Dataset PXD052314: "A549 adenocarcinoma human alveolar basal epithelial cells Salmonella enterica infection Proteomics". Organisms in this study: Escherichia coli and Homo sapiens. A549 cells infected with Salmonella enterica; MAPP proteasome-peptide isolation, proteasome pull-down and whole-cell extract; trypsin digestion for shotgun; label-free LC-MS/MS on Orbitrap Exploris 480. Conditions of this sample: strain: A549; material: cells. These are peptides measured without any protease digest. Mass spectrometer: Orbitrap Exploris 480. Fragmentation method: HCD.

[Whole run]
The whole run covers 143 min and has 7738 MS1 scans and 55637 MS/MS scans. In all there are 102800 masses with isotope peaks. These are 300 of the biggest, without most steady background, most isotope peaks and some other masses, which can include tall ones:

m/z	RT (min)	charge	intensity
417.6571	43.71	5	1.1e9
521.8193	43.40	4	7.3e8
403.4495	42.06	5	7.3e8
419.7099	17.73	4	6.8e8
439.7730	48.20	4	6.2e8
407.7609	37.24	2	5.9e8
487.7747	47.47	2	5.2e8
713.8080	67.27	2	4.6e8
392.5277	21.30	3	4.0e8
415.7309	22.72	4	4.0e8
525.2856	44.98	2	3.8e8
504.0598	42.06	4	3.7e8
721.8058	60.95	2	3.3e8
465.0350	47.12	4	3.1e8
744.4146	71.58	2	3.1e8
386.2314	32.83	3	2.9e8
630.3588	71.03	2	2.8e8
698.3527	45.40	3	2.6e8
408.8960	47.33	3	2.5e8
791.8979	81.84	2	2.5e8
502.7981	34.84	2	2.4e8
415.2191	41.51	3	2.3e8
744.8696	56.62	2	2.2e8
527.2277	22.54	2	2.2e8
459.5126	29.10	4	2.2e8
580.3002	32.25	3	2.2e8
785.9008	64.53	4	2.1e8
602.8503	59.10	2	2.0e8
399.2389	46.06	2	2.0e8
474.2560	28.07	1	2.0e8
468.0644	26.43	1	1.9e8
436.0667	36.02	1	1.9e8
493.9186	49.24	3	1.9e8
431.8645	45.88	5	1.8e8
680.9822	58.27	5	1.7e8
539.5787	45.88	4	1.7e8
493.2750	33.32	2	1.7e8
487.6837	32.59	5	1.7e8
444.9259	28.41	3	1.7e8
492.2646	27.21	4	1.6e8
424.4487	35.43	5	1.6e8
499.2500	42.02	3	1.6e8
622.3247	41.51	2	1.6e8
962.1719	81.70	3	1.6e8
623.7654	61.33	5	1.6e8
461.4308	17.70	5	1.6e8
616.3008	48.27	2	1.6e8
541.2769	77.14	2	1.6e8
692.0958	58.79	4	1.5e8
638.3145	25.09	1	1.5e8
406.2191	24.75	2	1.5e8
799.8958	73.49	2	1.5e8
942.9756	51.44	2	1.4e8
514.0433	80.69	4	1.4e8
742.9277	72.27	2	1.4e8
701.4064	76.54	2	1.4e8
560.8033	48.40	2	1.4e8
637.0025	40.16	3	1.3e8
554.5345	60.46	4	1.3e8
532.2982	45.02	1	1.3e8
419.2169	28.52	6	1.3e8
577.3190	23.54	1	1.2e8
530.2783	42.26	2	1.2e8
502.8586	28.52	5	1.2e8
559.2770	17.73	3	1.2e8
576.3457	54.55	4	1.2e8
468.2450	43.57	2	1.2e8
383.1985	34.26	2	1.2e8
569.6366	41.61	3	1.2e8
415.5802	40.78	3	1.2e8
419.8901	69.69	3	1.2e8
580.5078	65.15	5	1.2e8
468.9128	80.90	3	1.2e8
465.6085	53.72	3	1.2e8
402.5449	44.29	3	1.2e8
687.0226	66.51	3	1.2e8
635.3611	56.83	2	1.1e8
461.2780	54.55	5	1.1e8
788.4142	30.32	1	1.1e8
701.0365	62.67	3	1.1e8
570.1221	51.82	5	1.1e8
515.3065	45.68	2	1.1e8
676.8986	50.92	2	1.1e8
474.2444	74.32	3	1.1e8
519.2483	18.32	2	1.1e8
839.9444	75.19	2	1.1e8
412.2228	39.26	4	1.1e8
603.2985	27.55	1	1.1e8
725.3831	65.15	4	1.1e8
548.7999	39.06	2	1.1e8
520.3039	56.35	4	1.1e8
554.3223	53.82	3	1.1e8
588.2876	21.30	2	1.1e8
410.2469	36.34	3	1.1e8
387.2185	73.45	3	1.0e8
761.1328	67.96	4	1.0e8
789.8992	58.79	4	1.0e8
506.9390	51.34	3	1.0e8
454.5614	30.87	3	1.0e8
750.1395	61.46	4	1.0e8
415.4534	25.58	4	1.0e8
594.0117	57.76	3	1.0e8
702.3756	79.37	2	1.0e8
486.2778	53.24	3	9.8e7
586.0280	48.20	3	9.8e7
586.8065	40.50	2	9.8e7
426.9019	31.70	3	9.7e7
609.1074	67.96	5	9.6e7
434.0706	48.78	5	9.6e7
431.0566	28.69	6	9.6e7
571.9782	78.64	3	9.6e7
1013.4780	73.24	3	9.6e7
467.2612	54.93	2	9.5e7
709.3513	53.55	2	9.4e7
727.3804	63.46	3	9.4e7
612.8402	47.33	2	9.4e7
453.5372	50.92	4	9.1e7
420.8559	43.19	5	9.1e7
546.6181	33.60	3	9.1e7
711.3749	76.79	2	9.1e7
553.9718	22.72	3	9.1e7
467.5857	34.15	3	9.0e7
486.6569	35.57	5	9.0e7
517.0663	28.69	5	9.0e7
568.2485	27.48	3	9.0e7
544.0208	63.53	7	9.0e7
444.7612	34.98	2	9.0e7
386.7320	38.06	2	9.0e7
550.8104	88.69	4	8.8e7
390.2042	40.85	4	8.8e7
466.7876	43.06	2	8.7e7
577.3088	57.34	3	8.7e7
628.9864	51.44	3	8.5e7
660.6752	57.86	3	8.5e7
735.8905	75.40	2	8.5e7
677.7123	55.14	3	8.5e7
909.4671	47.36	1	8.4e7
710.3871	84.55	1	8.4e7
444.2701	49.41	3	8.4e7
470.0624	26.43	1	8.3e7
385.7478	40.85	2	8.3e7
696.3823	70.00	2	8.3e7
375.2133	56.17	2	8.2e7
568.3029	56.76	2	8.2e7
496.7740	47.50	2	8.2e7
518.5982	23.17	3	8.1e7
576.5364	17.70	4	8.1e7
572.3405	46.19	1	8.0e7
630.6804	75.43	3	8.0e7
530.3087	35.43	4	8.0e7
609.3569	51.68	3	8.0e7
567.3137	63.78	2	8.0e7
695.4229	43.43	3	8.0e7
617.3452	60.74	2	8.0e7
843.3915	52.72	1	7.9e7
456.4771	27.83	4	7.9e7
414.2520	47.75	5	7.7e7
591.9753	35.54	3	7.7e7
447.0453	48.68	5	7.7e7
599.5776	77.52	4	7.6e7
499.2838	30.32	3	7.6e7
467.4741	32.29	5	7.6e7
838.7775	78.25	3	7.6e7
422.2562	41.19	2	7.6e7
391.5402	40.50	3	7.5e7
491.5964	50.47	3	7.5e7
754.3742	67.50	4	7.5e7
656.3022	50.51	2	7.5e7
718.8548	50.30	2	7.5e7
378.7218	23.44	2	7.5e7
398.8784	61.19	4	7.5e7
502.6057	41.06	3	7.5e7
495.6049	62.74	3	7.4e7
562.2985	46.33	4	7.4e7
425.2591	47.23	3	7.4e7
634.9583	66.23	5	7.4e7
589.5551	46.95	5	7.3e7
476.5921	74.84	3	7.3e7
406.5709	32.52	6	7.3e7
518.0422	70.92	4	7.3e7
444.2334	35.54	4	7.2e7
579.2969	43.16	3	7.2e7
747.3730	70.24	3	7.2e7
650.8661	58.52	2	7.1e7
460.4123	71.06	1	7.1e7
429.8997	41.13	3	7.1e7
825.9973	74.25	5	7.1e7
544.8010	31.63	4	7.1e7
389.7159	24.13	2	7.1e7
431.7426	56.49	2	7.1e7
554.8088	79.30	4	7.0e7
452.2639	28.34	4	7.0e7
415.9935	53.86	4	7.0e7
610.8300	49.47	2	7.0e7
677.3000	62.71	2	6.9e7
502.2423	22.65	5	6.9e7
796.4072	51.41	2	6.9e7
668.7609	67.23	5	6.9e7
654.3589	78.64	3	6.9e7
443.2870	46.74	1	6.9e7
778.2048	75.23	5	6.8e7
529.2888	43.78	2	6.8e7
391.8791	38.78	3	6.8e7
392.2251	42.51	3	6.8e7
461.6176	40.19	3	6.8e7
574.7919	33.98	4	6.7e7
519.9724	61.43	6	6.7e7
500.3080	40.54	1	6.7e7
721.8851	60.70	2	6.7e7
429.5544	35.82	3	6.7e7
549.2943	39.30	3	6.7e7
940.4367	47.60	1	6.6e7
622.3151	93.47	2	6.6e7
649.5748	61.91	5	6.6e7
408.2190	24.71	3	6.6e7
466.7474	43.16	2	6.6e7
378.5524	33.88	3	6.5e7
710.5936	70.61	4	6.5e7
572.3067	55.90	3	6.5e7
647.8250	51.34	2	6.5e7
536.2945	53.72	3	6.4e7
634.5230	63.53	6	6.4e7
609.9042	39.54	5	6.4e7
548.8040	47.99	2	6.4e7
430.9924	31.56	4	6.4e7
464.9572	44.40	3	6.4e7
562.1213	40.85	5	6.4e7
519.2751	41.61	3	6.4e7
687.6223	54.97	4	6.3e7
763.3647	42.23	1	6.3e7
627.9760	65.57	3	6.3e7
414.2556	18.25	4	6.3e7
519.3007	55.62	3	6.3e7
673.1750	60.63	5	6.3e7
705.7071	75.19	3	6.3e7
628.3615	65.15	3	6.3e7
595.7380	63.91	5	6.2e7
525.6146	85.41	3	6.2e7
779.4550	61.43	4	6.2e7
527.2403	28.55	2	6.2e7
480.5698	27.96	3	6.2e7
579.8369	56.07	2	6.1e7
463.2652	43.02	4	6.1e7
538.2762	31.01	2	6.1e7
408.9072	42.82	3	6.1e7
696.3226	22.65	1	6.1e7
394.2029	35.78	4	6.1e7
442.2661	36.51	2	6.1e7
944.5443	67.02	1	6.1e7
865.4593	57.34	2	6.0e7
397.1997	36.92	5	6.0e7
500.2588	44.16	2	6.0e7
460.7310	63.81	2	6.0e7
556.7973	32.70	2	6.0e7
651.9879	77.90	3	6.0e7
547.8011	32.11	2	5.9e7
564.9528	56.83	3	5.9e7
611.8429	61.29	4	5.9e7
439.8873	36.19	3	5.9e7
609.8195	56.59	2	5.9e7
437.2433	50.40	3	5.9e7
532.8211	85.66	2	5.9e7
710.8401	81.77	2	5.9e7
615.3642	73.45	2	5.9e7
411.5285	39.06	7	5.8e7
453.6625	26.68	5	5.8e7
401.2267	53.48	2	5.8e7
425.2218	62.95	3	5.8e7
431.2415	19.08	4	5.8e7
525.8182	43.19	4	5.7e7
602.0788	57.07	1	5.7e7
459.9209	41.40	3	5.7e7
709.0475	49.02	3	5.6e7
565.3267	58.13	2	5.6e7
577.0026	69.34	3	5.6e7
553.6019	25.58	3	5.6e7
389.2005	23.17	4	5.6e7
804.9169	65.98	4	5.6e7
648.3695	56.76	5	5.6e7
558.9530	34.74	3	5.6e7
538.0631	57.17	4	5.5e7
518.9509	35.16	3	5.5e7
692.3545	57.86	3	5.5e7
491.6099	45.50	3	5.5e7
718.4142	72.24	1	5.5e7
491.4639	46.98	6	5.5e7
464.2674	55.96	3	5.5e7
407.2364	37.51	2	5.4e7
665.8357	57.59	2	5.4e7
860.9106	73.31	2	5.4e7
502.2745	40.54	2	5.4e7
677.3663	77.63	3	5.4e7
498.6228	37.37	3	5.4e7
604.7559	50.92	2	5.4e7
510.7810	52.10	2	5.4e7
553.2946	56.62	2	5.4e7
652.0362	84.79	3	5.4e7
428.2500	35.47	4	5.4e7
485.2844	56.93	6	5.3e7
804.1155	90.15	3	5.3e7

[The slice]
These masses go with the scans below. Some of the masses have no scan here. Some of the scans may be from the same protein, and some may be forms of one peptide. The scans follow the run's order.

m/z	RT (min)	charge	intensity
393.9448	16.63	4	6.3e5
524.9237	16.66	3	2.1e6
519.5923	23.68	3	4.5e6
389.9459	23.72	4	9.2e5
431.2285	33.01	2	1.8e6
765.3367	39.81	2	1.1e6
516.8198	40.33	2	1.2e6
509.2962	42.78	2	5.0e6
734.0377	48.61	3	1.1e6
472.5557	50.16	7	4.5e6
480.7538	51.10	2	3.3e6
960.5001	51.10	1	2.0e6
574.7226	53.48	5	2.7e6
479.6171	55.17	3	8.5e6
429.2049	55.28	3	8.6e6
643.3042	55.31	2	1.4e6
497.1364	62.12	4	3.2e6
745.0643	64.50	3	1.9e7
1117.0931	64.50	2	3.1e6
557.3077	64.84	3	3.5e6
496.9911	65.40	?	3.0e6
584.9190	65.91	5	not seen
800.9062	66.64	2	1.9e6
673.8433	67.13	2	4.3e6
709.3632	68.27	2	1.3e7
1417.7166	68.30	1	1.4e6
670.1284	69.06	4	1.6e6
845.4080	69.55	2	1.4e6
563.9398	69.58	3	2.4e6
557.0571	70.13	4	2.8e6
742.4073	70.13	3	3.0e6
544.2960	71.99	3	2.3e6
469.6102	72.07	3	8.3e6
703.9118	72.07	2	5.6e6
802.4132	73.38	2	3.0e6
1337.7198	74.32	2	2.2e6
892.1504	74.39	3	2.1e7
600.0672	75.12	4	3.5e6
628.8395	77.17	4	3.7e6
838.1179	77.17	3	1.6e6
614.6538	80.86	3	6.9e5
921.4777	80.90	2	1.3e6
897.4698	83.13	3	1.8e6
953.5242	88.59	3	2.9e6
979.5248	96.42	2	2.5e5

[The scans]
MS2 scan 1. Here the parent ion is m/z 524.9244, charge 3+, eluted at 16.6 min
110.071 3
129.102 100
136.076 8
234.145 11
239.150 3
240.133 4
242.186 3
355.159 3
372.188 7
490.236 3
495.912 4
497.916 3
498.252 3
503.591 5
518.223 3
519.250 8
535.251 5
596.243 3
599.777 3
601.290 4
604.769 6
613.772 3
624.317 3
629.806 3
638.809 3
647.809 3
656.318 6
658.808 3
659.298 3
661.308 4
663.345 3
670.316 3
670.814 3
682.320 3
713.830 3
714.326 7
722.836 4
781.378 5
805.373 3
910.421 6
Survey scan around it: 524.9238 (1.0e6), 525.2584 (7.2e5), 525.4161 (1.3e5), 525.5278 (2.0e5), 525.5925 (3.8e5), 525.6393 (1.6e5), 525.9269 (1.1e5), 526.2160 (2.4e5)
Proposed peptides:
  KQDYKEGEM(ox)TLKS (99%)
Fragment annotation: 136.076 (imm Y), 234.145 (y(2)), 239.150 (b(2)-H2O), 240.133 (b(2)-NH3), 355.159 (b(3)-NH3), 372.188 (b(3)), 503.591 (p-CH4SO+++), 518.223 (b(4)-NH3), 519.250 (p-NH3+++), 535.251 (b(4)), 601.290 (y(10)++), 604.769 (b(10)-H2O++), 613.772 (b(10)++), 658.808 (y(11)++), 661.308 (b(11)-H2O++), 663.345 (b(5)), 670.316 (b(11)++), 670.814 (b(11)++ isotope), 713.830 (y(12)-H2O++), 714.326 (y(12)-NH3++), 722.836 (y(12)++), 781.378 (y(7)), 910.421 (y(8))

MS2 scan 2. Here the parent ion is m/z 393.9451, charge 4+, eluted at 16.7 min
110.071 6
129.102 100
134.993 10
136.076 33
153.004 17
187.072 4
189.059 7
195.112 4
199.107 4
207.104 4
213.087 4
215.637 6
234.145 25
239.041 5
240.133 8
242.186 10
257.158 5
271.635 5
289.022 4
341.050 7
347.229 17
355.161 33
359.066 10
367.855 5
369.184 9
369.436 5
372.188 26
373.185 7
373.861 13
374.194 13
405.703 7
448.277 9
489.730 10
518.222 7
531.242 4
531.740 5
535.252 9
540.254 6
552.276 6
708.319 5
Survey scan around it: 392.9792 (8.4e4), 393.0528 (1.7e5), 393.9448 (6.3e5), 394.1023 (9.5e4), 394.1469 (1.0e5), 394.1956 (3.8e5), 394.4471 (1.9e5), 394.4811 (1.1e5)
Same neutral mass as scan 1, at another charge and at about the same time. Shared peaks include that scan's b(3), b(4) and y(2).
Proposed peptides:
  KQDYKEGEM(ox)TLKS (99%)
Fragment annotation: 136.076 (imm Y), 215.637 (y(4)-H2O++), 234.145 (y(2)), 240.133 (b(2)-NH3), 257.158 (b(2)), 347.229 (y(3)), 355.161 (b(3)-NH3), 372.188 (b(3)), 448.277 (y(4)), 489.730 (b(8)++), 518.222 (b(4)-NH3), 535.252 (b(4))

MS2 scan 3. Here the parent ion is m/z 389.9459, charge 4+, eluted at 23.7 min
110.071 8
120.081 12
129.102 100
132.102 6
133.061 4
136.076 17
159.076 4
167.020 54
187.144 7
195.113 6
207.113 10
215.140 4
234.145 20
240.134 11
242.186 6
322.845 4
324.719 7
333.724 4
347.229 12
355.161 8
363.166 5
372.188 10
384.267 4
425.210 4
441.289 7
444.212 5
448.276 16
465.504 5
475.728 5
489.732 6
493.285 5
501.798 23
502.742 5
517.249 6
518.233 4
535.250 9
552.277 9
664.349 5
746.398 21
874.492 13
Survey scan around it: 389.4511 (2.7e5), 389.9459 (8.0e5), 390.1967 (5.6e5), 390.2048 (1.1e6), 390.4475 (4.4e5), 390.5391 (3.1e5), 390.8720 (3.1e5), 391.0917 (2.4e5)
Compared with scan 2, this peptide measures about 16.00 Da lighter. The peaks in common include that scan's b(3), b(4), b(8)++, y(2), y(3) and y(4).
Proposed peptides:
  KQDYKEGEMTLKS (99%)
Fragment annotation: 120.081 (b(2)-H2O++), 136.076 (imm Y), 234.145 (y(2)), 240.134 (b(2)-NH3), 347.229 (y(3)), 355.161 (b(3)-NH3), 372.188 (b(3)), 425.210 (b(7)++), 444.212 (internal KEGE), 448.276 (y(4)), 489.732 (b(8)++), 535.250 (b(4))

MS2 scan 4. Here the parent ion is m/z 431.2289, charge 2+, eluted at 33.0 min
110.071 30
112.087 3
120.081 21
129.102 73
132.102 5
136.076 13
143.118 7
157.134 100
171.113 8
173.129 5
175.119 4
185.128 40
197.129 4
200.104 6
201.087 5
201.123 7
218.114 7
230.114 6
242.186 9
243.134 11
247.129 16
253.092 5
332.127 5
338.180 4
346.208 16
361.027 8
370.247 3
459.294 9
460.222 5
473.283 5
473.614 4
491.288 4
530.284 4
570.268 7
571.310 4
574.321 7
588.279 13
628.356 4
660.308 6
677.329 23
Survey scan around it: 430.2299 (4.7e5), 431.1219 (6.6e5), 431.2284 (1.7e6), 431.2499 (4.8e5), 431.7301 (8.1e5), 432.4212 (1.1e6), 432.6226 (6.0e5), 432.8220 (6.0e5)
Proposed peptides:
  ALCDIKQA (99%)
Fragment annotation: 157.134 (a(2)), 185.128 (b(2)), 200.104 (y(2)-H2O), 201.087 (y(2)-NH3), 218.114 (y(2)), 242.186 (internal IK), 332.127 (internal LCD), 346.208 (y(3)), 370.247 (internal IKQ), 459.294 (y(4)), 460.222 (internal CDIK), 574.321 (y(5)), 660.308 (y(6)-NH3), 677.329 (y(6))

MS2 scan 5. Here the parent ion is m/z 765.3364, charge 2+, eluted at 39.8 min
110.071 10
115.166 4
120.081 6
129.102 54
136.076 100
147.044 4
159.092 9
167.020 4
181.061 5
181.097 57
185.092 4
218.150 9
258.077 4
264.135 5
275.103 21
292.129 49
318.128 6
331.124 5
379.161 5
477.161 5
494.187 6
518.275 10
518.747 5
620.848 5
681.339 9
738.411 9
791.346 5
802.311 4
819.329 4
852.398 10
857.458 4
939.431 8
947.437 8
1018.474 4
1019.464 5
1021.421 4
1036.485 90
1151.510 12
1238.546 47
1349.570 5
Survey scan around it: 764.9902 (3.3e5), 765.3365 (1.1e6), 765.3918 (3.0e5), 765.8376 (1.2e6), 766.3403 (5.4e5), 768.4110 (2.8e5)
Proposed peptides:
  YQSDPSGNYGGWKA (99%)
Fragment annotation: 136.076 (imm Y), 159.092 (imm W), 185.092 (internal PS), 218.150 (y(2)), 264.135 (a(2)), 275.103 (b(2)-NH3), 292.129 (b(2)), 331.124 (internal QSD), 379.161 (b(3)), 477.161 (b(4)-NH3), 494.187 (b(4)), 518.275 (y(5)), 518.747 (y(10)++), 681.339 (y(6)), 852.398 (y(8)), 939.431 (y(9)), 1018.474 (y(10)-H2O), 1019.464 (y(10)-NH3), 1036.485 (y(10)), 1151.510 (y(11)), 1238.546 (y(12)), 1349.570 (y(13)-NH3)

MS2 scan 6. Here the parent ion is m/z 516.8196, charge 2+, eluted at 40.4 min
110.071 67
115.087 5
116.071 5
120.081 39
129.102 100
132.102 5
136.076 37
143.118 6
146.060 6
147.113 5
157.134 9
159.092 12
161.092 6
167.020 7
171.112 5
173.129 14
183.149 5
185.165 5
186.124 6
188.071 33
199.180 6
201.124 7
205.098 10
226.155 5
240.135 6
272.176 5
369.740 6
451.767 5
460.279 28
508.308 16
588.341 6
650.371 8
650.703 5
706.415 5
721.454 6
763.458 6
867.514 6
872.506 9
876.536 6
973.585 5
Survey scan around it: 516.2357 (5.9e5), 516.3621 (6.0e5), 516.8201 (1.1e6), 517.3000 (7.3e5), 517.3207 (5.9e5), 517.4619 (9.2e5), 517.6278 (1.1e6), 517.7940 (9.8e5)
Proposed peptides:
  RLIAQRYL (98%)
Fragment annotation: 132.102 (y(1)), 136.076 (imm Y), 369.740 (b(6)++), 508.308 (p-NH3++), 650.371 (y(5)), 721.454 (b(6)-NH3), 763.458 (y(6)), 876.536 (y(7))

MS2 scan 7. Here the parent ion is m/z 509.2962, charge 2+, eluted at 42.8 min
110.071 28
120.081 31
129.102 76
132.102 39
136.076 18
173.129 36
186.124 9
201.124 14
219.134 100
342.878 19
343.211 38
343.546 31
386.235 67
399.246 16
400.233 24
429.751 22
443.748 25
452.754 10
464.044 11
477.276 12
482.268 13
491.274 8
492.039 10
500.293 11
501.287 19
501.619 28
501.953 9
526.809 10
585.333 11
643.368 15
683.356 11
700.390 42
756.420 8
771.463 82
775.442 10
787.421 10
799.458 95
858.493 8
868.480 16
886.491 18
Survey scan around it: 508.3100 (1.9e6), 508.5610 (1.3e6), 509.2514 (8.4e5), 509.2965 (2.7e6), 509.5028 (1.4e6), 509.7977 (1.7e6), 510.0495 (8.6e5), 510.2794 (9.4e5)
Proposed peptides:
  GGKRPFGVSL (99%)
Fragment annotation: 120.081 (imm F), 132.102 (y(1)), 186.124 (internal GK), 201.124 (y(2)-H2O), 219.134 (y(2)), 399.246 (b(4)), 400.233 (b(8)++), 443.748 (b(9)++), 500.293 (p-H2O++), 643.368 (b(6)), 683.356 (b(7)-NH3), 700.390 (b(7)), 771.463 (a(8)), 775.442 (y(7)), 799.458 (b(8)), 858.493 (a(9)), 868.480 (b(9)-H2O), 886.491 (b(9))

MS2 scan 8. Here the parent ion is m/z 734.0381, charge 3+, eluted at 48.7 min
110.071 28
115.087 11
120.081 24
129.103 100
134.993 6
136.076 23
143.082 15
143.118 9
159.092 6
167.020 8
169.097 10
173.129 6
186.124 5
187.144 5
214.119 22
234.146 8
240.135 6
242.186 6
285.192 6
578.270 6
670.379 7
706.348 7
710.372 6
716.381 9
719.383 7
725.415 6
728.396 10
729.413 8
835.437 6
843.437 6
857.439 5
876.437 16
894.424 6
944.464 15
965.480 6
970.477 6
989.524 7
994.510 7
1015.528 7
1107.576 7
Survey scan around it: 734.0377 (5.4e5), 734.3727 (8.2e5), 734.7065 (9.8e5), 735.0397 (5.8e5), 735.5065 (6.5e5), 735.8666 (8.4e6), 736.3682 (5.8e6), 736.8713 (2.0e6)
Proposed peptides:
  AAAVSMLKQDYKEGEMTLKS (90%)
Fragment annotation: 115.087 (a(2)), 136.076 (imm Y), 143.082 (b(2)), 186.124 (a(3)), 214.119 (b(3)), 234.146 (y(2)), 835.437 (y(14)++), 894.424 (y(8)), 944.464 (y(16)++), 1015.528 (b(10))

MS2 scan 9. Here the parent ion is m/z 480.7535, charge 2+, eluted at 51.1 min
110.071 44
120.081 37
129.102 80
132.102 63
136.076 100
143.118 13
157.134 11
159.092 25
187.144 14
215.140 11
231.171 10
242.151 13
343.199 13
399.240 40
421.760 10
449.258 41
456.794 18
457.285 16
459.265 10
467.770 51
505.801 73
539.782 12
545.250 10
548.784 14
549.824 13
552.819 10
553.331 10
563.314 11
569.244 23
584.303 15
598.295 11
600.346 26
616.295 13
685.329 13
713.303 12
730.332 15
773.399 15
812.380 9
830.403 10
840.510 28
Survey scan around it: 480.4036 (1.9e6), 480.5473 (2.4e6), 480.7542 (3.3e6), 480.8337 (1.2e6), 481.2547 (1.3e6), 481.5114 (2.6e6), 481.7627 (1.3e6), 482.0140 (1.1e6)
Proposed peptides:
  AGITSDANVL (99%)
Fragment annotation: 132.102 (y(1)), 231.171 (y(2)), 242.151 (b(3)), 343.199 (b(4)), 545.250 (b(6)), 616.295 (b(7)), 713.303 (b(8)-NH3), 730.332 (b(8)), 812.380 (b(9)-NH3)

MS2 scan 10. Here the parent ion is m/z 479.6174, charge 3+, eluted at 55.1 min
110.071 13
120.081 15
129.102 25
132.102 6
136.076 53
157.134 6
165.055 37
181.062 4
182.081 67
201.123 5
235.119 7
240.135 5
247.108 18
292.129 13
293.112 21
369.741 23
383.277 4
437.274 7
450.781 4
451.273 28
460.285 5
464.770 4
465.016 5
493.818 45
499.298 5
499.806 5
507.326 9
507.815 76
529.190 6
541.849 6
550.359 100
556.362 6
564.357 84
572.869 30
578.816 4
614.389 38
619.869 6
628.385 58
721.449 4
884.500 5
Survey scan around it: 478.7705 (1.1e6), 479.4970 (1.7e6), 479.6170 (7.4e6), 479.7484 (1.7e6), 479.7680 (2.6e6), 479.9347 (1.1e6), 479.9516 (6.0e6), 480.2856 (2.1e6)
Proposed peptides:
  RLIAQRYLLQY (99%)
Fragment annotation: 136.076 (imm Y), 182.081 (y(1)), 292.129 (y(2)-H2O), 293.112 (y(2)-NH3), 369.741 (b(6)++), 383.277 (b(3)), 451.273 (b(7)++), 499.298 (b(8)-NH3++), 507.815 (b(8)++), 564.357 (b(9)++), 619.869 (b(10)-NH3++), 628.385 (b(10)++), 721.449 (b(6)-NH3)

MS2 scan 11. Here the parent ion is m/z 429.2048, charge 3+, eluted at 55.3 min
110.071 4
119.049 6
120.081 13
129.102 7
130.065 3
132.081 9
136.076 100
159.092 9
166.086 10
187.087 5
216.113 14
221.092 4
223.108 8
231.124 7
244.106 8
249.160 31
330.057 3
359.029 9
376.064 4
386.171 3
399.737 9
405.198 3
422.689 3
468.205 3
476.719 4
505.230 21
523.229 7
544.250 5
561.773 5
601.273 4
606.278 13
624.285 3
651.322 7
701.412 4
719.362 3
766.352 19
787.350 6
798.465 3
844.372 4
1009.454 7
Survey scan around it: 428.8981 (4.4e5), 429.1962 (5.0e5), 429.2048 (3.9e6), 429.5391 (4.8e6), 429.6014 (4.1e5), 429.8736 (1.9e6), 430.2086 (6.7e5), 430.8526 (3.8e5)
Proposed peptides:
  YIGWDKHYGF (99%)
Fragment annotation: 110.071 (imm H), 120.081 (imm F), 136.076 (imm Y), 159.092 (imm W), 166.086 (y(1)), 216.113 (internal GW-CO), 221.092 (internal YG), 223.108 (y(2)), 244.106 (internal GW), 249.160 (a(2)), 386.171 (y(3)), 468.205 (y(7)-NH3++), 476.719 (y(7)++), 505.230 (y(8)++), 523.229 (y(4)), 544.250 (internal DKHY), 561.773 (y(9)++), 651.322 (y(5)), 766.352 (y(6)), 1009.454 (y(8))

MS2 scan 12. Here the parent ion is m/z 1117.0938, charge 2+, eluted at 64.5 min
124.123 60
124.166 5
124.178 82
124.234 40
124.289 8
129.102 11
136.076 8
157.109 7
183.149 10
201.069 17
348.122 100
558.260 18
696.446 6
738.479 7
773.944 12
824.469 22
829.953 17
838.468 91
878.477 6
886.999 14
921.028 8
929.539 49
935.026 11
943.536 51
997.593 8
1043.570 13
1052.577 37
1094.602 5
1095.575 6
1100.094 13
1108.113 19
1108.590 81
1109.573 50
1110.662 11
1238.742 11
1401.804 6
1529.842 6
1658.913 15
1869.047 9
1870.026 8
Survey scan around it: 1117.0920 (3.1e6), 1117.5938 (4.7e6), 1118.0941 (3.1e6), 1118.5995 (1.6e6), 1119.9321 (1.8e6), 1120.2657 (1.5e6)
Proposed peptides:
  RLIAQRYLLQYQEPIPCE (90%)
Fragment annotation: 136.076 (imm Y), 201.069 (internal PC), 348.122 (y(3)), 558.260 (y(5)), 738.479 (b(6)), 773.944 (b(12)++), 829.953 (b(13)-NH3++), 838.468 (b(13)++), 878.477 (b(14)-NH3++), 886.999 (b(14)++), 935.026 (b(15)-NH3++), 943.536 (b(15)++), 997.593 (b(8)-NH3), 1043.570 (b(17)++), 1108.590 (p-NH3++), 1238.742 (b(10)-NH3), 1401.804 (b(11)-NH3), 1658.913 (b(13)-NH3), 1869.047 (b(15)-NH3)

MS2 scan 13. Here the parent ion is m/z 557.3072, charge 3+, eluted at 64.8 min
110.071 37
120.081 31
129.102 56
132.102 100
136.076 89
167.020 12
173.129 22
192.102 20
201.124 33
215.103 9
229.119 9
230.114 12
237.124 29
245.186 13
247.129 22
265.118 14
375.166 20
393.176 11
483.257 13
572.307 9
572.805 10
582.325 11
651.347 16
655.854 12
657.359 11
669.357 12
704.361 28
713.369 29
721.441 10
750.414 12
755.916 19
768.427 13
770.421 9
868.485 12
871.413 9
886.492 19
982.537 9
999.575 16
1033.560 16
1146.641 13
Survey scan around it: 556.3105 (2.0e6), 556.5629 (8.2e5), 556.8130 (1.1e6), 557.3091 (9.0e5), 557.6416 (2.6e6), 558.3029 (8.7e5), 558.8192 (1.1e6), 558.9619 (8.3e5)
Proposed peptides:
  YTQFGGKRPFGVSLL (90%)
Fragment annotation: 120.081 (imm F), 132.102 (y(1)), 136.076 (imm Y), 173.129 (internal SL-CO), 201.124 (internal SL), 230.114 (internal TQ), 237.124 (a(2)), 245.186 (y(2)), 265.118 (b(2)), 375.166 (b(3)-H2O), 393.176 (b(3)), 704.361 (b(13)-H2O++), 713.369 (b(13)++)

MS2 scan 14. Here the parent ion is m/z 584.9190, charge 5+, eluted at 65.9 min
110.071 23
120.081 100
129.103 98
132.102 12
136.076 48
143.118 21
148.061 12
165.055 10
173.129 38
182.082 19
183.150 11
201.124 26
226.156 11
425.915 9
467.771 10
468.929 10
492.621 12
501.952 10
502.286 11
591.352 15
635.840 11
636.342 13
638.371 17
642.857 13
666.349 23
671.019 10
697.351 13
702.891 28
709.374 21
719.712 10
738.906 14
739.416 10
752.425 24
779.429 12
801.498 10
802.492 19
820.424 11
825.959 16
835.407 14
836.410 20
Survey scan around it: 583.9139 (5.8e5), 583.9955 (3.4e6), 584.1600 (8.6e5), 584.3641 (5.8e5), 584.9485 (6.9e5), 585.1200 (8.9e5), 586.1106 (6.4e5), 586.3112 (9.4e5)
Proposed peptides:
  ERRNIHKLLDEVFFSEKIYKLNE (90%)
Fragment annotation: 110.071 (imm H), 120.081 (imm F), 136.076 (imm Y), 148.061 (y(1)), 425.915 (b(10)+++), 467.771 (b(7)++), 468.929 (b(11)+++), 501.952 (b(12)+++), 502.286 (b(12)+++ isotope), 635.840 (y(10)++), 636.342 (y(10)++ isotope), 638.371 (b(10)++), 666.349 (y(5)), 702.891 (b(11)++), 709.374 (y(11)++), 752.425 (b(12)++), 779.429 (y(6)), 825.959 (b(13)++)

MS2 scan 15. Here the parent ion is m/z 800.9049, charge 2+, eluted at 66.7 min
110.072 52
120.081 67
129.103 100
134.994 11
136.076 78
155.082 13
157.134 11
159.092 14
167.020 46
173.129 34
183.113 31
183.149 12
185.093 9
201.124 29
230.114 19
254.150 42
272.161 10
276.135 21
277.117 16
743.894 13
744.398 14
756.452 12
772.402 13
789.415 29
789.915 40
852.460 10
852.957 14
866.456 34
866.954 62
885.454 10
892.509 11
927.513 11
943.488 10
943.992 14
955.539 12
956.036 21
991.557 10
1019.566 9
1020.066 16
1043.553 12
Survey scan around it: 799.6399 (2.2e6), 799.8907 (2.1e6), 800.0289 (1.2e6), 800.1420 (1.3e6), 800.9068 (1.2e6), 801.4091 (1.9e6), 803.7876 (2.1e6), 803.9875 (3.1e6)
Proposed peptides:
  VTALCDIKQAYTQF (90%)
Fragment annotation: 120.081 (imm F), 136.076 (imm Y), 173.129 (a(2)), 183.113 (b(2)-H2O), 201.124 (b(2)), 254.150 (b(3)-H2O), 272.161 (b(3)), 276.135 (y(2)-H2O), 277.117 (y(2)-NH3), 885.454 (y(7)), 1043.553 (b(10))

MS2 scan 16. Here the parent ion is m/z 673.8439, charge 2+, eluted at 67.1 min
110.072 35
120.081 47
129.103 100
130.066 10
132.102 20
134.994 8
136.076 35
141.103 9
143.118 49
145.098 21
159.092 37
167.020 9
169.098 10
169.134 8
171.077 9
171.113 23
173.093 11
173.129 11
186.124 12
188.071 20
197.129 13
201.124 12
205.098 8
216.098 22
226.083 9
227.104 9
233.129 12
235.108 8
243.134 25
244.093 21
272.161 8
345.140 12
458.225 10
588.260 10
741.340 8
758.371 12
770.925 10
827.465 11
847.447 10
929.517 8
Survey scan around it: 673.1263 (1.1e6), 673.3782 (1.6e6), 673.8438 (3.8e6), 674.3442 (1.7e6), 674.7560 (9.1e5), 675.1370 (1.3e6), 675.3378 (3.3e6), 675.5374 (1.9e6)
Proposed peptides:
  GITSDANVLTNEL (90%)
Fragment annotation: 132.102 (y(1)), 143.118 (a(2)), 171.113 (b(2)), 243.134 (y(2)-H2O), 272.161 (b(3)), 345.140 (internal TNE), 458.225 (y(4)-H2O), 741.340 (b(8)-NH3), 758.371 (b(8))

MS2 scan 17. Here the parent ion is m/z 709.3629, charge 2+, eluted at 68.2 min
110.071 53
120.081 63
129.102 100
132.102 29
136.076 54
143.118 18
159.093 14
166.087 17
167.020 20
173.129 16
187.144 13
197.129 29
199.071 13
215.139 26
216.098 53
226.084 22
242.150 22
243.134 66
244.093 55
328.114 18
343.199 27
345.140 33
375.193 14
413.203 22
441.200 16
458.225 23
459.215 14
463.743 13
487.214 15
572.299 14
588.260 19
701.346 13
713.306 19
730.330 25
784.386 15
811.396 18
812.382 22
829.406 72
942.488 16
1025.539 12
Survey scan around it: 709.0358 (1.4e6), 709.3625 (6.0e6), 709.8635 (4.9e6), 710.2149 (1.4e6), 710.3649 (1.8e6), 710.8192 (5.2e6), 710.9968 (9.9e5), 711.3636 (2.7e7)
Compared with scan 16, the neutral mass is about 71.04 Da heavier. Recurring here: scan 16's y(1). Shifted by that mass: scan 16's b(2) to 242.150 (b(3) here), b(3) to 343.199 (b(4) here), b(8) to 829.406 (b(9) here).
Proposed peptides:
  AGITSDANVLTNEL (99%)
Fragment annotation: 132.102 (y(1)), 242.150 (b(3)), 243.134 (y(2)-H2O), 343.199 (b(4)), 345.140 (internal TNE), 375.193 (y(3)), 458.225 (y(4)-H2O), 459.215 (y(4)-NH3), 572.299 (y(5)-NH3), 713.306 (b(8)-NH3), 730.330 (b(8)), 811.396 (b(9)-H2O), 812.382 (b(9)-NH3), 829.406 (b(9)), 942.488 (b(10)), 1025.539 (b(11)-H2O)

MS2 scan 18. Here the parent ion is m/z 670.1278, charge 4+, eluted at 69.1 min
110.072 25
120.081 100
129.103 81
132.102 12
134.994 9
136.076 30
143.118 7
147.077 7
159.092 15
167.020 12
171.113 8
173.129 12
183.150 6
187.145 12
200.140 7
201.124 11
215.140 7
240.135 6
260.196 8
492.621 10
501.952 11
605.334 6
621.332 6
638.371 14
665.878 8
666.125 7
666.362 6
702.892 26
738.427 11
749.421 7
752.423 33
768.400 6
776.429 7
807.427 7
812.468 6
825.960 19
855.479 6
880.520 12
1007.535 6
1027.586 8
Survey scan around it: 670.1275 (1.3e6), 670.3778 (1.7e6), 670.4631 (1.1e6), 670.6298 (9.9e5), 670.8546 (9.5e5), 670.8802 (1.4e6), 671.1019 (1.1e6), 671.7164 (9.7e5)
Against scan 14, this peptide measures about 243.08 Da lighter. Recurring here: that scan's b(10)++, b(11)++, b(12)++, b(12)+++ and b(13)++.
Proposed peptides:
  ERRNIHKLLDEVFFSEKIYKL (90%)
Fragment annotation: 110.072 (imm H), 120.081 (imm F), 132.102 (y(1)), 136.076 (imm Y), 260.196 (y(2)), 501.952 (b(12)+++), 638.371 (b(10)++), 665.878 (p-NH3++++), 666.125 (p-NH3++++ isotope), 702.892 (b(11)++), 752.423 (b(12)++), 807.427 (y(13)-NH3++), 825.960 (b(13)++), 880.520 (y(7)), 1007.535 (b(16)++), 1027.586 (y(8))

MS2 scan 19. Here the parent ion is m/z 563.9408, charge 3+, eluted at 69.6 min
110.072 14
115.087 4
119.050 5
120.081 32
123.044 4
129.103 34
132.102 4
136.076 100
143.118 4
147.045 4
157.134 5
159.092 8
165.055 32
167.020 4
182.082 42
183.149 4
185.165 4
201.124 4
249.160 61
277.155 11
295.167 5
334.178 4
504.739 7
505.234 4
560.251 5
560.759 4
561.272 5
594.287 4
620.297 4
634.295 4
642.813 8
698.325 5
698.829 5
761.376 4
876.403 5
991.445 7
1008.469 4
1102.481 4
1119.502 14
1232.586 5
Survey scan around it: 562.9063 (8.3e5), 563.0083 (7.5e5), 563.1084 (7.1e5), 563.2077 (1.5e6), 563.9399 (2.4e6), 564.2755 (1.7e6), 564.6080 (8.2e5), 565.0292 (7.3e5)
Proposed peptides:
  YIGWDKHYGFQLY (99%)
Fragment annotation: 110.072 (imm H), 120.081 (imm F), 136.076 (imm Y), 159.092 (imm W), 182.082 (y(1)), 249.160 (a(2)), 277.155 (b(2)), 295.167 (y(2)), 334.178 (b(3)), 560.759 (b(9)++), 634.295 (b(10)++), 698.325 (b(11)++), 698.829 (y(11)-NH3++)

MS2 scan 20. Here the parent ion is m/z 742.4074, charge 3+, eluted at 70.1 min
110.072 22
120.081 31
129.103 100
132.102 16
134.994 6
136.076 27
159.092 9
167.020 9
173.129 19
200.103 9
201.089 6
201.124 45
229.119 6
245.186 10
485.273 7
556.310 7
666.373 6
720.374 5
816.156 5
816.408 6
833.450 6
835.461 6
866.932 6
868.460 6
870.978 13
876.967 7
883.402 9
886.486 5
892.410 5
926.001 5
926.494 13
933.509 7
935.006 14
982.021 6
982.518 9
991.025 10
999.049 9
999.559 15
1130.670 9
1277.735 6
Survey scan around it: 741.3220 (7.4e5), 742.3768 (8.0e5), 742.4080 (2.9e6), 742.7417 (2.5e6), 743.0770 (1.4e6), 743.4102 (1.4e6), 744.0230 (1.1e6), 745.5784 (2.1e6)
Relative to scan 13, this peptide measures about 555.30 Da heavier. The peaks in common include scan 13's y(1) and y(2). Shifted by that mass, divided by the ion's charge: scan 13's b(13)++ to 991.025 (b(18)++ here).
Proposed peptides:
  DIKQAYTQFGGKRPFGVSLL (90%)
Fragment annotation: 120.081 (imm F), 132.102 (y(1)), 136.076 (imm Y), 200.103 (internal QA), 201.124 (a(2)), 229.119 (b(2)), 245.186 (y(2)), 485.273 (b(4)), 556.310 (b(5)), 666.373 (y(18)+++), 835.461 (y(15)++), 870.978 (y(16)++), 926.001 (y(17)-H2O++), 926.494 (y(17)-NH3++), 935.006 (y(17)++), 982.021 (b(18)-H2O++), 982.518 (b(18)-H2O++ isotope), 991.025 (b(18)++), 999.049 (y(18)++), 999.559 (y(18)++ isotope), 1130.670 (y(11)), 1277.735 (y(12))

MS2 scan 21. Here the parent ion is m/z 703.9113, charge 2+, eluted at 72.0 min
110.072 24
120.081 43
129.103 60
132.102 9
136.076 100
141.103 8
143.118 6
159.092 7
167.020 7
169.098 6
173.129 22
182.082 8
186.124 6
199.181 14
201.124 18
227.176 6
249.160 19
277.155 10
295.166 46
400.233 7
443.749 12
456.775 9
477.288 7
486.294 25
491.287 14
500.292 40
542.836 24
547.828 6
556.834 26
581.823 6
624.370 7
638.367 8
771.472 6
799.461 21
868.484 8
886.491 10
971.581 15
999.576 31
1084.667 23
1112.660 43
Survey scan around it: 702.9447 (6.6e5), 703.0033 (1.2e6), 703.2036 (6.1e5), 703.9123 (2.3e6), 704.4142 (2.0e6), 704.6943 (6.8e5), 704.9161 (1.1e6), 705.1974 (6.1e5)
Compared with scan 7, the neutral mass is about 389.23 Da heavier. Recurring here: scan 7's b(8), b(8)++, b(9), b(9)++ and y(1).
Proposed peptides:
  GGKRPFGVSLLYI (90%)
Fragment annotation: 120.081 (imm F), 132.102 (y(1)), 136.076 (imm Y), 173.129 (internal SL-CO), 186.124 (internal GK), 199.181 (internal LL-CO), 201.124 (internal SL), 227.176 (internal LL), 277.155 (y(2)-H2O), 295.166 (y(2)), 400.233 (b(8)++), 443.749 (b(9)++), 491.287 (b(10)-H2O++), 500.292 (b(10)++), 547.828 (b(11)-H2O++), 556.834 (b(11)++), 638.367 (b(12)++), 799.461 (b(8)), 868.484 (b(9)-H2O), 886.491 (b(9)), 971.581 (a(10)), 999.576 (b(10)), 1084.667 (a(11)), 1112.660 (b(11))

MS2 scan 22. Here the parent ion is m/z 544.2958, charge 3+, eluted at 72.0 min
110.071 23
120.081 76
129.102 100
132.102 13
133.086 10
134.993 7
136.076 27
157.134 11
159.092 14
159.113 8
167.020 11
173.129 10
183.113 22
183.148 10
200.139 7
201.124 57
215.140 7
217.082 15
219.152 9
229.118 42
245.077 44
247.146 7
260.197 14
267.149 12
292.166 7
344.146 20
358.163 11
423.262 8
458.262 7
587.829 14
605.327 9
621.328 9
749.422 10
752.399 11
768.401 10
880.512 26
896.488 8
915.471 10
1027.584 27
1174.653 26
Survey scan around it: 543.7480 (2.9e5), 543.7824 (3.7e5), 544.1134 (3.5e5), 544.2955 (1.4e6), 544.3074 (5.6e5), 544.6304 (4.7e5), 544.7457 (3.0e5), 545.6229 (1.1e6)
Against scan 18, the neutral mass is about 1046.62 Da lighter. Shared peaks include that scan's y(1), y(2), y(7) and y(8).
Proposed peptides:
  LDEVFFSEKIYKL (99%)
Fragment annotation: 120.081 (imm F), 132.102 (y(1)), 136.076 (imm Y), 201.124 (a(2)), 217.082 (internal SE), 229.118 (b(2)), 245.077 (internal DE), 247.146 (internal VF), 260.197 (y(2)), 292.166 (internal YK), 344.146 (internal DEV), 358.163 (b(3)), 423.262 (y(3)), 458.262 (internal SEKI), 587.829 (y(9)++), 880.512 (y(7)), 1027.584 (y(8)), 1174.653 (y(9))

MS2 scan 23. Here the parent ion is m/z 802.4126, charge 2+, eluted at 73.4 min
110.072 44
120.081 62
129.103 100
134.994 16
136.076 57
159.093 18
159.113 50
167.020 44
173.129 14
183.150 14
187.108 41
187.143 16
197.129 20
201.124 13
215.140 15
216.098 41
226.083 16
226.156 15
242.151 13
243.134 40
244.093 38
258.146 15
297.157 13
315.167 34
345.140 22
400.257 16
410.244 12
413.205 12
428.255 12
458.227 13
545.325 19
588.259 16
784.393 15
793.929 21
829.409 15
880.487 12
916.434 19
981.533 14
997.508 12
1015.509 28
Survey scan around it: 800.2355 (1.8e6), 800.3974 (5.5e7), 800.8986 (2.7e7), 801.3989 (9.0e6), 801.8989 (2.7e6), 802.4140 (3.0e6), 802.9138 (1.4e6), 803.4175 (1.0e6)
Compared with scan 17, this peptide measures about 186.10 Da heavier. Shifted by that mass: that scan's b(3) to 428.255 (b(5) here), b(8) to 916.434 (b(10) here), b(9) to 1015.509 (b(11) here).
Proposed peptides:
  SVAGITSDANVLTNEL (90%)
Fragment annotation: 159.113 (a(2)), 187.108 (b(2)), 242.151 (internal AGI), 243.134 (y(2)-H2O), 258.146 (b(3)), 297.157 (b(4)-H2O), 315.167 (b(4)), 345.140 (internal TNE), 400.257 (a(5)), 410.244 (b(5)-H2O), 428.255 (b(5)), 458.227 (y(4)-H2O), 784.393 (b(9)-H2O), 916.434 (b(10)), 1015.509 (b(11))

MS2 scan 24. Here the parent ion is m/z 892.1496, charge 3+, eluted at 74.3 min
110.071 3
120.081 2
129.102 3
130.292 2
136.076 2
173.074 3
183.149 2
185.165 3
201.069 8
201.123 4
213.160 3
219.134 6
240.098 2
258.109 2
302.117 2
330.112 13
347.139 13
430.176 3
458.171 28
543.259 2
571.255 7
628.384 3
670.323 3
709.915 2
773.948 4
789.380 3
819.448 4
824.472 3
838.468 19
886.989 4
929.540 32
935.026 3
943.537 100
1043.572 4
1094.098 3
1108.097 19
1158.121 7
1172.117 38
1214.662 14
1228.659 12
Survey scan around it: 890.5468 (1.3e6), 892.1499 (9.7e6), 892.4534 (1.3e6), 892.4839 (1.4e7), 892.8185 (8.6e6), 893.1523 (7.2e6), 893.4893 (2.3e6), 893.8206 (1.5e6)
Against scan 12, the neutral mass is about 441.25 Da heavier. The peaks in common include that scan's b(12)++, b(13)++, b(14)++, b(15)++ and b(17)++. Moved by the same mass: scan 12's y(3) to 789.380 (y(7) here).
Proposed peptides:
  RLIAQRYLLQYQEPIPCEQLVT (90%)
Fragment annotation: 136.076 (imm Y), 173.074 (internal PC-CO), 185.165 (internal LV-CO), 201.069 (internal PC), 201.123 (y(2)-H2O), 213.160 (internal LV), 219.134 (y(2)), 240.098 (internal QE-H2O), 258.109 (internal QE), 330.112 (internal PCE), 458.171 (internal PCEQ), 571.255 (internal PCEQL), 628.384 (b(10)++), 670.323 (internal PCEQLV), 709.915 (b(11)++), 773.948 (b(12)++), 789.380 (y(7)), 838.468 (b(13)++), 886.989 (b(14)++), 935.026 (b(15)-NH3++), 943.537 (b(15)++), 1043.572 (b(17)++), 1108.097 (b(18)++), 1172.117 (b(19)++), 1228.659 (b(20)++)

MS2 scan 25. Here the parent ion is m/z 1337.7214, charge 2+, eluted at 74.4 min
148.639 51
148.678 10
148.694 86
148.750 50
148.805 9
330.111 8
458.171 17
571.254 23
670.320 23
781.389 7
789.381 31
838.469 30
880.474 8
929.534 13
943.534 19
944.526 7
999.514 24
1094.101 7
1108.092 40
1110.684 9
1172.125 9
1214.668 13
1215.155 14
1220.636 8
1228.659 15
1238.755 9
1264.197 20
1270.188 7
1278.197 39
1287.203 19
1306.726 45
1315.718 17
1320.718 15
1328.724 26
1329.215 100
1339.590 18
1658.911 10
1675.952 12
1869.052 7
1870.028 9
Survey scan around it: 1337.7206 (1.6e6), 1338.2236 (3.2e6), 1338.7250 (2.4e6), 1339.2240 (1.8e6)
The same neutral mass as scan 24, in a different charge state and at about the same time. The peaks in common include that scan's b(13)++, b(15)++, b(18)++, b(19)++, b(20)++ and y(7).
Proposed peptides:
  RLIAQRYLLQYQEPIPCEQLVT (90%)
Fragment annotation: 330.111 (internal PCE), 458.171 (internal PCEQ), 571.254 (internal PCEQL), 670.320 (internal PCEQLV), 789.381 (y(7)), 838.469 (b(13)++), 943.534 (b(15)++), 999.514 (y(9)), 1108.092 (b(18)++), 1110.684 (b(9)-NH3), 1172.125 (b(19)++), 1228.659 (b(20)++), 1238.755 (b(10)-NH3), 1278.197 (b(21)++), 1328.724 (p-H2O++), 1329.215 (p-NH3++), 1658.911 (b(13)-NH3), 1675.952 (b(13)), 1869.052 (b(15)-NH3)

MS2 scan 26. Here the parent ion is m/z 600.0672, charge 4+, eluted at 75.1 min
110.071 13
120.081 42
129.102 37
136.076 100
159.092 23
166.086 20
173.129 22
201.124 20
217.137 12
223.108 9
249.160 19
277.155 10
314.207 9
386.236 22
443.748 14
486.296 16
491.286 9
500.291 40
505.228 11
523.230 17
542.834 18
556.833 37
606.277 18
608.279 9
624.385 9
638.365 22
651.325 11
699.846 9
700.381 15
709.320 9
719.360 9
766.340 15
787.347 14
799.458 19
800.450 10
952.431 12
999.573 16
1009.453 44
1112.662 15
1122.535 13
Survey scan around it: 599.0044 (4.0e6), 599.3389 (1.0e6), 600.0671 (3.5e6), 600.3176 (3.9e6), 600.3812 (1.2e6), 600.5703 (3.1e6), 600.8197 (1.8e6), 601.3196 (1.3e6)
Relative to scan 21, this peptide measures about 990.43 Da heavier. The peaks in common include scan 21's b(8), b(9)++, b(10), b(10)++, b(11), b(11)++ and b(12)++. Shifted by that mass: scan 21's y(1) to 1122.535 (y(9) here).
Proposed peptides:
  GGKRPFGVSLLYIGWDKHYGF (99%)
Fragment annotation: 110.071 (imm H), 120.081 (imm F), 136.076 (imm Y), 159.092 (imm W), 166.086 (y(1)), 173.129 (internal SL-CO), 201.124 (internal SL), 223.108 (y(2)), 249.160 (internal LY-CO), 277.155 (internal LY), 314.207 (internal SLL), 443.748 (b(9)++), 491.286 (b(10)-H2O++), 500.291 (b(10)++), 505.228 (y(8)++), 523.230 (y(4)), 556.833 (b(11)++), 638.365 (b(12)++), 651.325 (y(5)), 699.846 (y(11)++), 799.458 (b(8)), 952.431 (y(7)), 999.573 (b(10)), 1009.453 (y(8)), 1112.662 (b(11)), 1122.535 (y(9))

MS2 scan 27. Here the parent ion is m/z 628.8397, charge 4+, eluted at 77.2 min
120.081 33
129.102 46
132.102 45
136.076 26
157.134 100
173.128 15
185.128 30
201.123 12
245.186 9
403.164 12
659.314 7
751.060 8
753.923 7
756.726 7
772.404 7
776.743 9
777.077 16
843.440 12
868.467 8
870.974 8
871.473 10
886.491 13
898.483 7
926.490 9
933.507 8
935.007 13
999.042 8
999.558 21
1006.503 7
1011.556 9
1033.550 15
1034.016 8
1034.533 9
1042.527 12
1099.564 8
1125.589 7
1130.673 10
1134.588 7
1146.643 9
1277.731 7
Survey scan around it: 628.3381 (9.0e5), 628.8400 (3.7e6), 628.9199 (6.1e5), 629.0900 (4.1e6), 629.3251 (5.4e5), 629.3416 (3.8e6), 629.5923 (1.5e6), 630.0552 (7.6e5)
Compared with scan 20, this peptide measures about 287.13 Da heavier. Shared peaks include scan 20's y(1), y(2), y(11), y(12), y(16)++, y(17)++ and y(18)++. Moved by the same mass, divided by the ion's charge: scan 20's b(4) to 772.404 (b(7) here), b(5) to 843.440 (b(8) here), b(18)++ to 1134.588 (b(21)++ here).
Proposed peptides:
  ALCDIKQAYTQFGGKRPFGVSLL (99%)
Fragment annotation: 120.081 (imm F), 132.102 (y(1)), 136.076 (imm Y), 157.134 (a(2)), 173.128 (internal SL-CO), 185.128 (b(2)), 201.123 (internal SL), 245.186 (y(2)), 403.164 (b(4)), 753.923 (y(14)++), 756.726 (b(21)+++), 772.404 (b(7)), 776.743 (y(21)+++), 777.077 (y(21)+++ isotope), 843.440 (b(8)), 870.974 (y(16)++), 871.473 (y(16)++ isotope), 926.490 (y(17)-NH3++), 935.007 (y(17)++), 999.042 (y(18)++), 1006.503 (b(9)), 1125.589 (b(21)-H2O++), 1130.673 (y(11)), 1134.588 (b(21)++), 1277.731 (y(12))

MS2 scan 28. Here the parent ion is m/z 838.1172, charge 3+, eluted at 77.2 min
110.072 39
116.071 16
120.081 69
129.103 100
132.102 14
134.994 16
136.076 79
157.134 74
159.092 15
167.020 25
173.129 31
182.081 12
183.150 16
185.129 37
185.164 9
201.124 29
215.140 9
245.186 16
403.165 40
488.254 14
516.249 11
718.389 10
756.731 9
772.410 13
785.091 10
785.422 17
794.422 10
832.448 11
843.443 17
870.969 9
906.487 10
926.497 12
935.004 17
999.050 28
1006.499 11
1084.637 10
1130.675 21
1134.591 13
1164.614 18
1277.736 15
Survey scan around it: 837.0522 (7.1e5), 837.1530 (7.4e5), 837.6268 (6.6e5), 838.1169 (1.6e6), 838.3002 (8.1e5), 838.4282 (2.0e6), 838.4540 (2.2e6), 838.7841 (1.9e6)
Same neutral mass as scan 27, in a different charge state and at about the same time. Recurring here: that scan's b(21)++, y(1), y(2), y(11), y(12), y(16)++, y(17)++ and y(18)++.
Proposed peptides:
  ALCDIKQAYTQFGGKRPFGVSLL (99%)
Fragment annotation: 120.081 (imm F), 132.102 (y(1)), 136.076 (imm Y), 157.134 (a(2)), 173.129 (internal SL-CO), 185.129 (b(2)), 201.124 (internal SL), 245.186 (y(2)), 403.165 (b(4)), 488.254 (a(5)), 516.249 (b(5)), 772.410 (b(7)), 832.448 (p-NH3+++), 843.443 (b(8)), 870.969 (y(16)++), 926.497 (y(17)-NH3++), 935.004 (y(17)++), 999.050 (y(18)++), 1006.499 (b(9)), 1130.675 (y(11)), 1134.591 (b(21)++), 1164.614 (y(21)++), 1277.736 (y(12))

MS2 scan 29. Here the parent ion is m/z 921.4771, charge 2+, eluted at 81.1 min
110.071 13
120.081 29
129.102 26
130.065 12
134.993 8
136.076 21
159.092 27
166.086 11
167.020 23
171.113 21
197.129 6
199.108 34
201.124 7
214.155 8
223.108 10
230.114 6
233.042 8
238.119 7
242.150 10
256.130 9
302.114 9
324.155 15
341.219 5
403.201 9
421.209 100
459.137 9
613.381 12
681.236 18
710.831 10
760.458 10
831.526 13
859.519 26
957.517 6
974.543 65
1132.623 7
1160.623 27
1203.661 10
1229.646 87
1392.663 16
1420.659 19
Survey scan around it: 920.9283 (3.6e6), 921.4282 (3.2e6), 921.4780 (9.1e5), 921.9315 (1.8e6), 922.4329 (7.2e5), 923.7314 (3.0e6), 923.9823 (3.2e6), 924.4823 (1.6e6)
Proposed peptides:
  QLVTALCDIKQAYTQF (90%)
Fragment annotation: 120.081 (imm F), 136.076 (imm Y), 166.086 (y(1)), 214.155 (a(2)), 242.150 (b(2)), 341.219 (b(3)), 957.517 (b(9))

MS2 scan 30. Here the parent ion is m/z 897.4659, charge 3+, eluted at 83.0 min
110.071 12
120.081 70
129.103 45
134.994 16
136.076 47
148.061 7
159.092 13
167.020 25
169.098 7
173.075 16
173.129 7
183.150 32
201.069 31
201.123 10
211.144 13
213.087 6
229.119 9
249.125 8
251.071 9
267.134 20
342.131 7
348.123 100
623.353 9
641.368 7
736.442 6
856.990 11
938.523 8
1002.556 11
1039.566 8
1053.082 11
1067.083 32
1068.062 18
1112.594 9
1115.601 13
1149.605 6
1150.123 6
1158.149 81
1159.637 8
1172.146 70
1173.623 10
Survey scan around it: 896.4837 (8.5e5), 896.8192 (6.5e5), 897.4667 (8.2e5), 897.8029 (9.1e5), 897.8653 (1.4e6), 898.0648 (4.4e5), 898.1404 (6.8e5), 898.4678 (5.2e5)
Relative to scan 12, the neutral mass is about 457.20 Da heavier. Recurring here: that scan's y(3). Shifted by that mass, divided by the ion's charge: scan 12's b(12)++ to 1002.556 (b(16)++ here), b(13)++ to 1067.083 (b(17)++ here), b(14)++ to 1115.601 (b(18)++ here), b(15)++ to 1172.146 (b(19)++ here).
Proposed peptides:
  TNELRLIAQRYLLQYQEPIPCE (90%)
Fragment annotation: 136.076 (imm Y), 148.061 (y(1)), 251.071 (y(2)), 348.123 (y(3)), 856.990 (b(14)++), 938.523 (b(15)++), 1002.556 (b(16)++), 1067.083 (b(17)++), 1115.601 (b(18)++), 1172.146 (b(19)++), 1173.623 (y(19)++)

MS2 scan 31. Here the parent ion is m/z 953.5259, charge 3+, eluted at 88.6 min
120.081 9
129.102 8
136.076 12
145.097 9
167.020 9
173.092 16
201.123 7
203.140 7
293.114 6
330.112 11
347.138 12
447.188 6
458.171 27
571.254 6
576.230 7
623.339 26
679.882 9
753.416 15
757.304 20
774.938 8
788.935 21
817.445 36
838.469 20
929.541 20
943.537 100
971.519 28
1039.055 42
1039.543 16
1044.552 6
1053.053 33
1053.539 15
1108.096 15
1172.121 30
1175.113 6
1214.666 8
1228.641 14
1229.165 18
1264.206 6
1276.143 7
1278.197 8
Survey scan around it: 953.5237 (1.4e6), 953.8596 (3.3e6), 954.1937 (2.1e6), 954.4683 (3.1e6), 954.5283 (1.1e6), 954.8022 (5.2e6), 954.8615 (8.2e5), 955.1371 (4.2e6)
Relative to scan 25, this peptide measures about 184.13 Da heavier. Recurring here: scan 25's b(13)++, b(15)++, b(18)++, b(19)++ and b(21)++.
Proposed peptides:
  RLIAQRYLLQYQEPIPCEQLVTAL (90%)
Fragment annotation: 136.076 (imm Y), 203.140 (y(2)), 330.112 (internal PCE), 458.171 (internal PCEQ), 571.254 (internal PCEQL), 838.469 (b(13)++), 943.537 (b(15)++), 1108.096 (b(18)++), 1172.121 (b(19)++), 1278.197 (b(21)++)

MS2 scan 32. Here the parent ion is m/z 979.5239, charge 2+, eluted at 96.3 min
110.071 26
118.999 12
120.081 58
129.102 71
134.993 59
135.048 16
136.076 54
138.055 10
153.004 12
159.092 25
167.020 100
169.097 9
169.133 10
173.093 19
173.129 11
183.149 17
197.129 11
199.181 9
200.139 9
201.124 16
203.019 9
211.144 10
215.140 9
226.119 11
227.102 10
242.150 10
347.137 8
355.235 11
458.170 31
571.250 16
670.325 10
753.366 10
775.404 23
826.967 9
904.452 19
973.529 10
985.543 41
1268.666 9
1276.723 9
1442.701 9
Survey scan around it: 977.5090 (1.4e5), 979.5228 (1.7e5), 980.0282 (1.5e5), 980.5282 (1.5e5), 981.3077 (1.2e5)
Proposed peptides:
  LLQYQEPIPCEQLVTAL (90%)
Fragment annotation: 136.076 (imm Y), 199.181 (a(2)), 355.235 (b(3)), 775.404 (b(6)), 985.543 (b(8)), 1442.701 (b(12))

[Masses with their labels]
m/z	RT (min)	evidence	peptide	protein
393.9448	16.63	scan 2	KQDYKEGEM(ox)TLKS	PSMA4
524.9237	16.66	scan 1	KQDYKEGEM(ox)TLKS	PSMA4
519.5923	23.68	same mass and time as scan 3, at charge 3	KQDYKEGEMTLKS	PSMA4
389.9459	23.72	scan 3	KQDYKEGEMTLKS	PSMA4
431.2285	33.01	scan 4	ALCDIKQA	PSMA4
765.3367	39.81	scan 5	YQSDPSGNYGGWKA	PSMA4
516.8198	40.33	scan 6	RLIAQRYL	PSMA4
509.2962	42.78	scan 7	GGKRPFGVSL	PSMA4
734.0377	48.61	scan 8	AAAVSMLKQDYKEGEMTLKS	PSMA4
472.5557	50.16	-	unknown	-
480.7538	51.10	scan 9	AGITSDANVL	PSMA4
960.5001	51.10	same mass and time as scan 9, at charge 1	AGITSDANVL	PSMA4
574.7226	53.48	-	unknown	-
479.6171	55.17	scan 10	RLIAQRYLLQY	PSMA4
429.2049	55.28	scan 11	YIGWDKHYGF	PSMA4
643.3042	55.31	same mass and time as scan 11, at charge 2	YIGWDKHYGF	PSMA4
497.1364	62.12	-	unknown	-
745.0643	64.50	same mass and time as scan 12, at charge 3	RLIAQRYLLQYQEPIPCE	PSMA4
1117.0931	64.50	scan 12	RLIAQRYLLQYQEPIPCE	PSMA4
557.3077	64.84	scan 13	YTQFGGKRPFGVSLL	PSMA4
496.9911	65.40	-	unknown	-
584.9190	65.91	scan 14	ERRNIHKLLDEVFFSEKIYKLNE	PSMA4
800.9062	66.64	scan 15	VTALCDIKQAYTQF	PSMA4
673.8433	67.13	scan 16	GITSDANVLTNEL	PSMA4
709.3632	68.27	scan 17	AGITSDANVLTNEL	PSMA4
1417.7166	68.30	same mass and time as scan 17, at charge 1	AGITSDANVLTNEL	PSMA4
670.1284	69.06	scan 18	ERRNIHKLLDEVFFSEKIYKL	PSMA4
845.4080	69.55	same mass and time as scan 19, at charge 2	YIGWDKHYGFQLY	PSMA4
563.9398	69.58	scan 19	YIGWDKHYGFQLY	PSMA4
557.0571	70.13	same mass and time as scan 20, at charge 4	DIKQAYTQFGGKRPFGVSLL	PSMA4
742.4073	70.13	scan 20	DIKQAYTQFGGKRPFGVSLL	PSMA4
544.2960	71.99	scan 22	LDEVFFSEKIYKL	PSMA4
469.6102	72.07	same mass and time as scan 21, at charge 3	GGKRPFGVSLLYI	PSMA4
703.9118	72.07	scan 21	GGKRPFGVSLLYI	PSMA4
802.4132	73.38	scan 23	SVAGITSDANVLTNEL	PSMA4
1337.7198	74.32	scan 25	RLIAQRYLLQYQEPIPCEQLVT	PSMA4
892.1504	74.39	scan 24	RLIAQRYLLQYQEPIPCEQLVT	PSMA4
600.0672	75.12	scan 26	GGKRPFGVSLLYIGWDKHYGF	PSMA4
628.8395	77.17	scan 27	ALCDIKQAYTQFGGKRPFGVSLL	PSMA4
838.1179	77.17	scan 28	ALCDIKQAYTQFGGKRPFGVSLL	PSMA4
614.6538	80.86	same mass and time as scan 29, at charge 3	QLVTALCDIKQAYTQF	PSMA4
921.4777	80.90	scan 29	QLVTALCDIKQAYTQF	PSMA4
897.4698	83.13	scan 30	TNELRLIAQRYLLQYQEPIPCE	PSMA4
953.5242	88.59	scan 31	RLIAQRYLLQYQEPIPCEQLVTAL	PSMA4
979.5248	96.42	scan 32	LLQYQEPIPCEQLVTAL	PSMA4

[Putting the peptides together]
- Scans 1, 2, 3, 4, 5, 6, 7, 8, 9, 10, 11, 12, 13, 14, 15, 16, 17, 18, 19, 20, 21, 22, 23, 24, 25, 26, 27, 28, 29, 30, 31 and 32: 28 peptides of Proteasome subunit alpha type-4 (PSMA4, P25789). These scans cover residues 48-70, 75-161 and 169-188 of its 261 residues.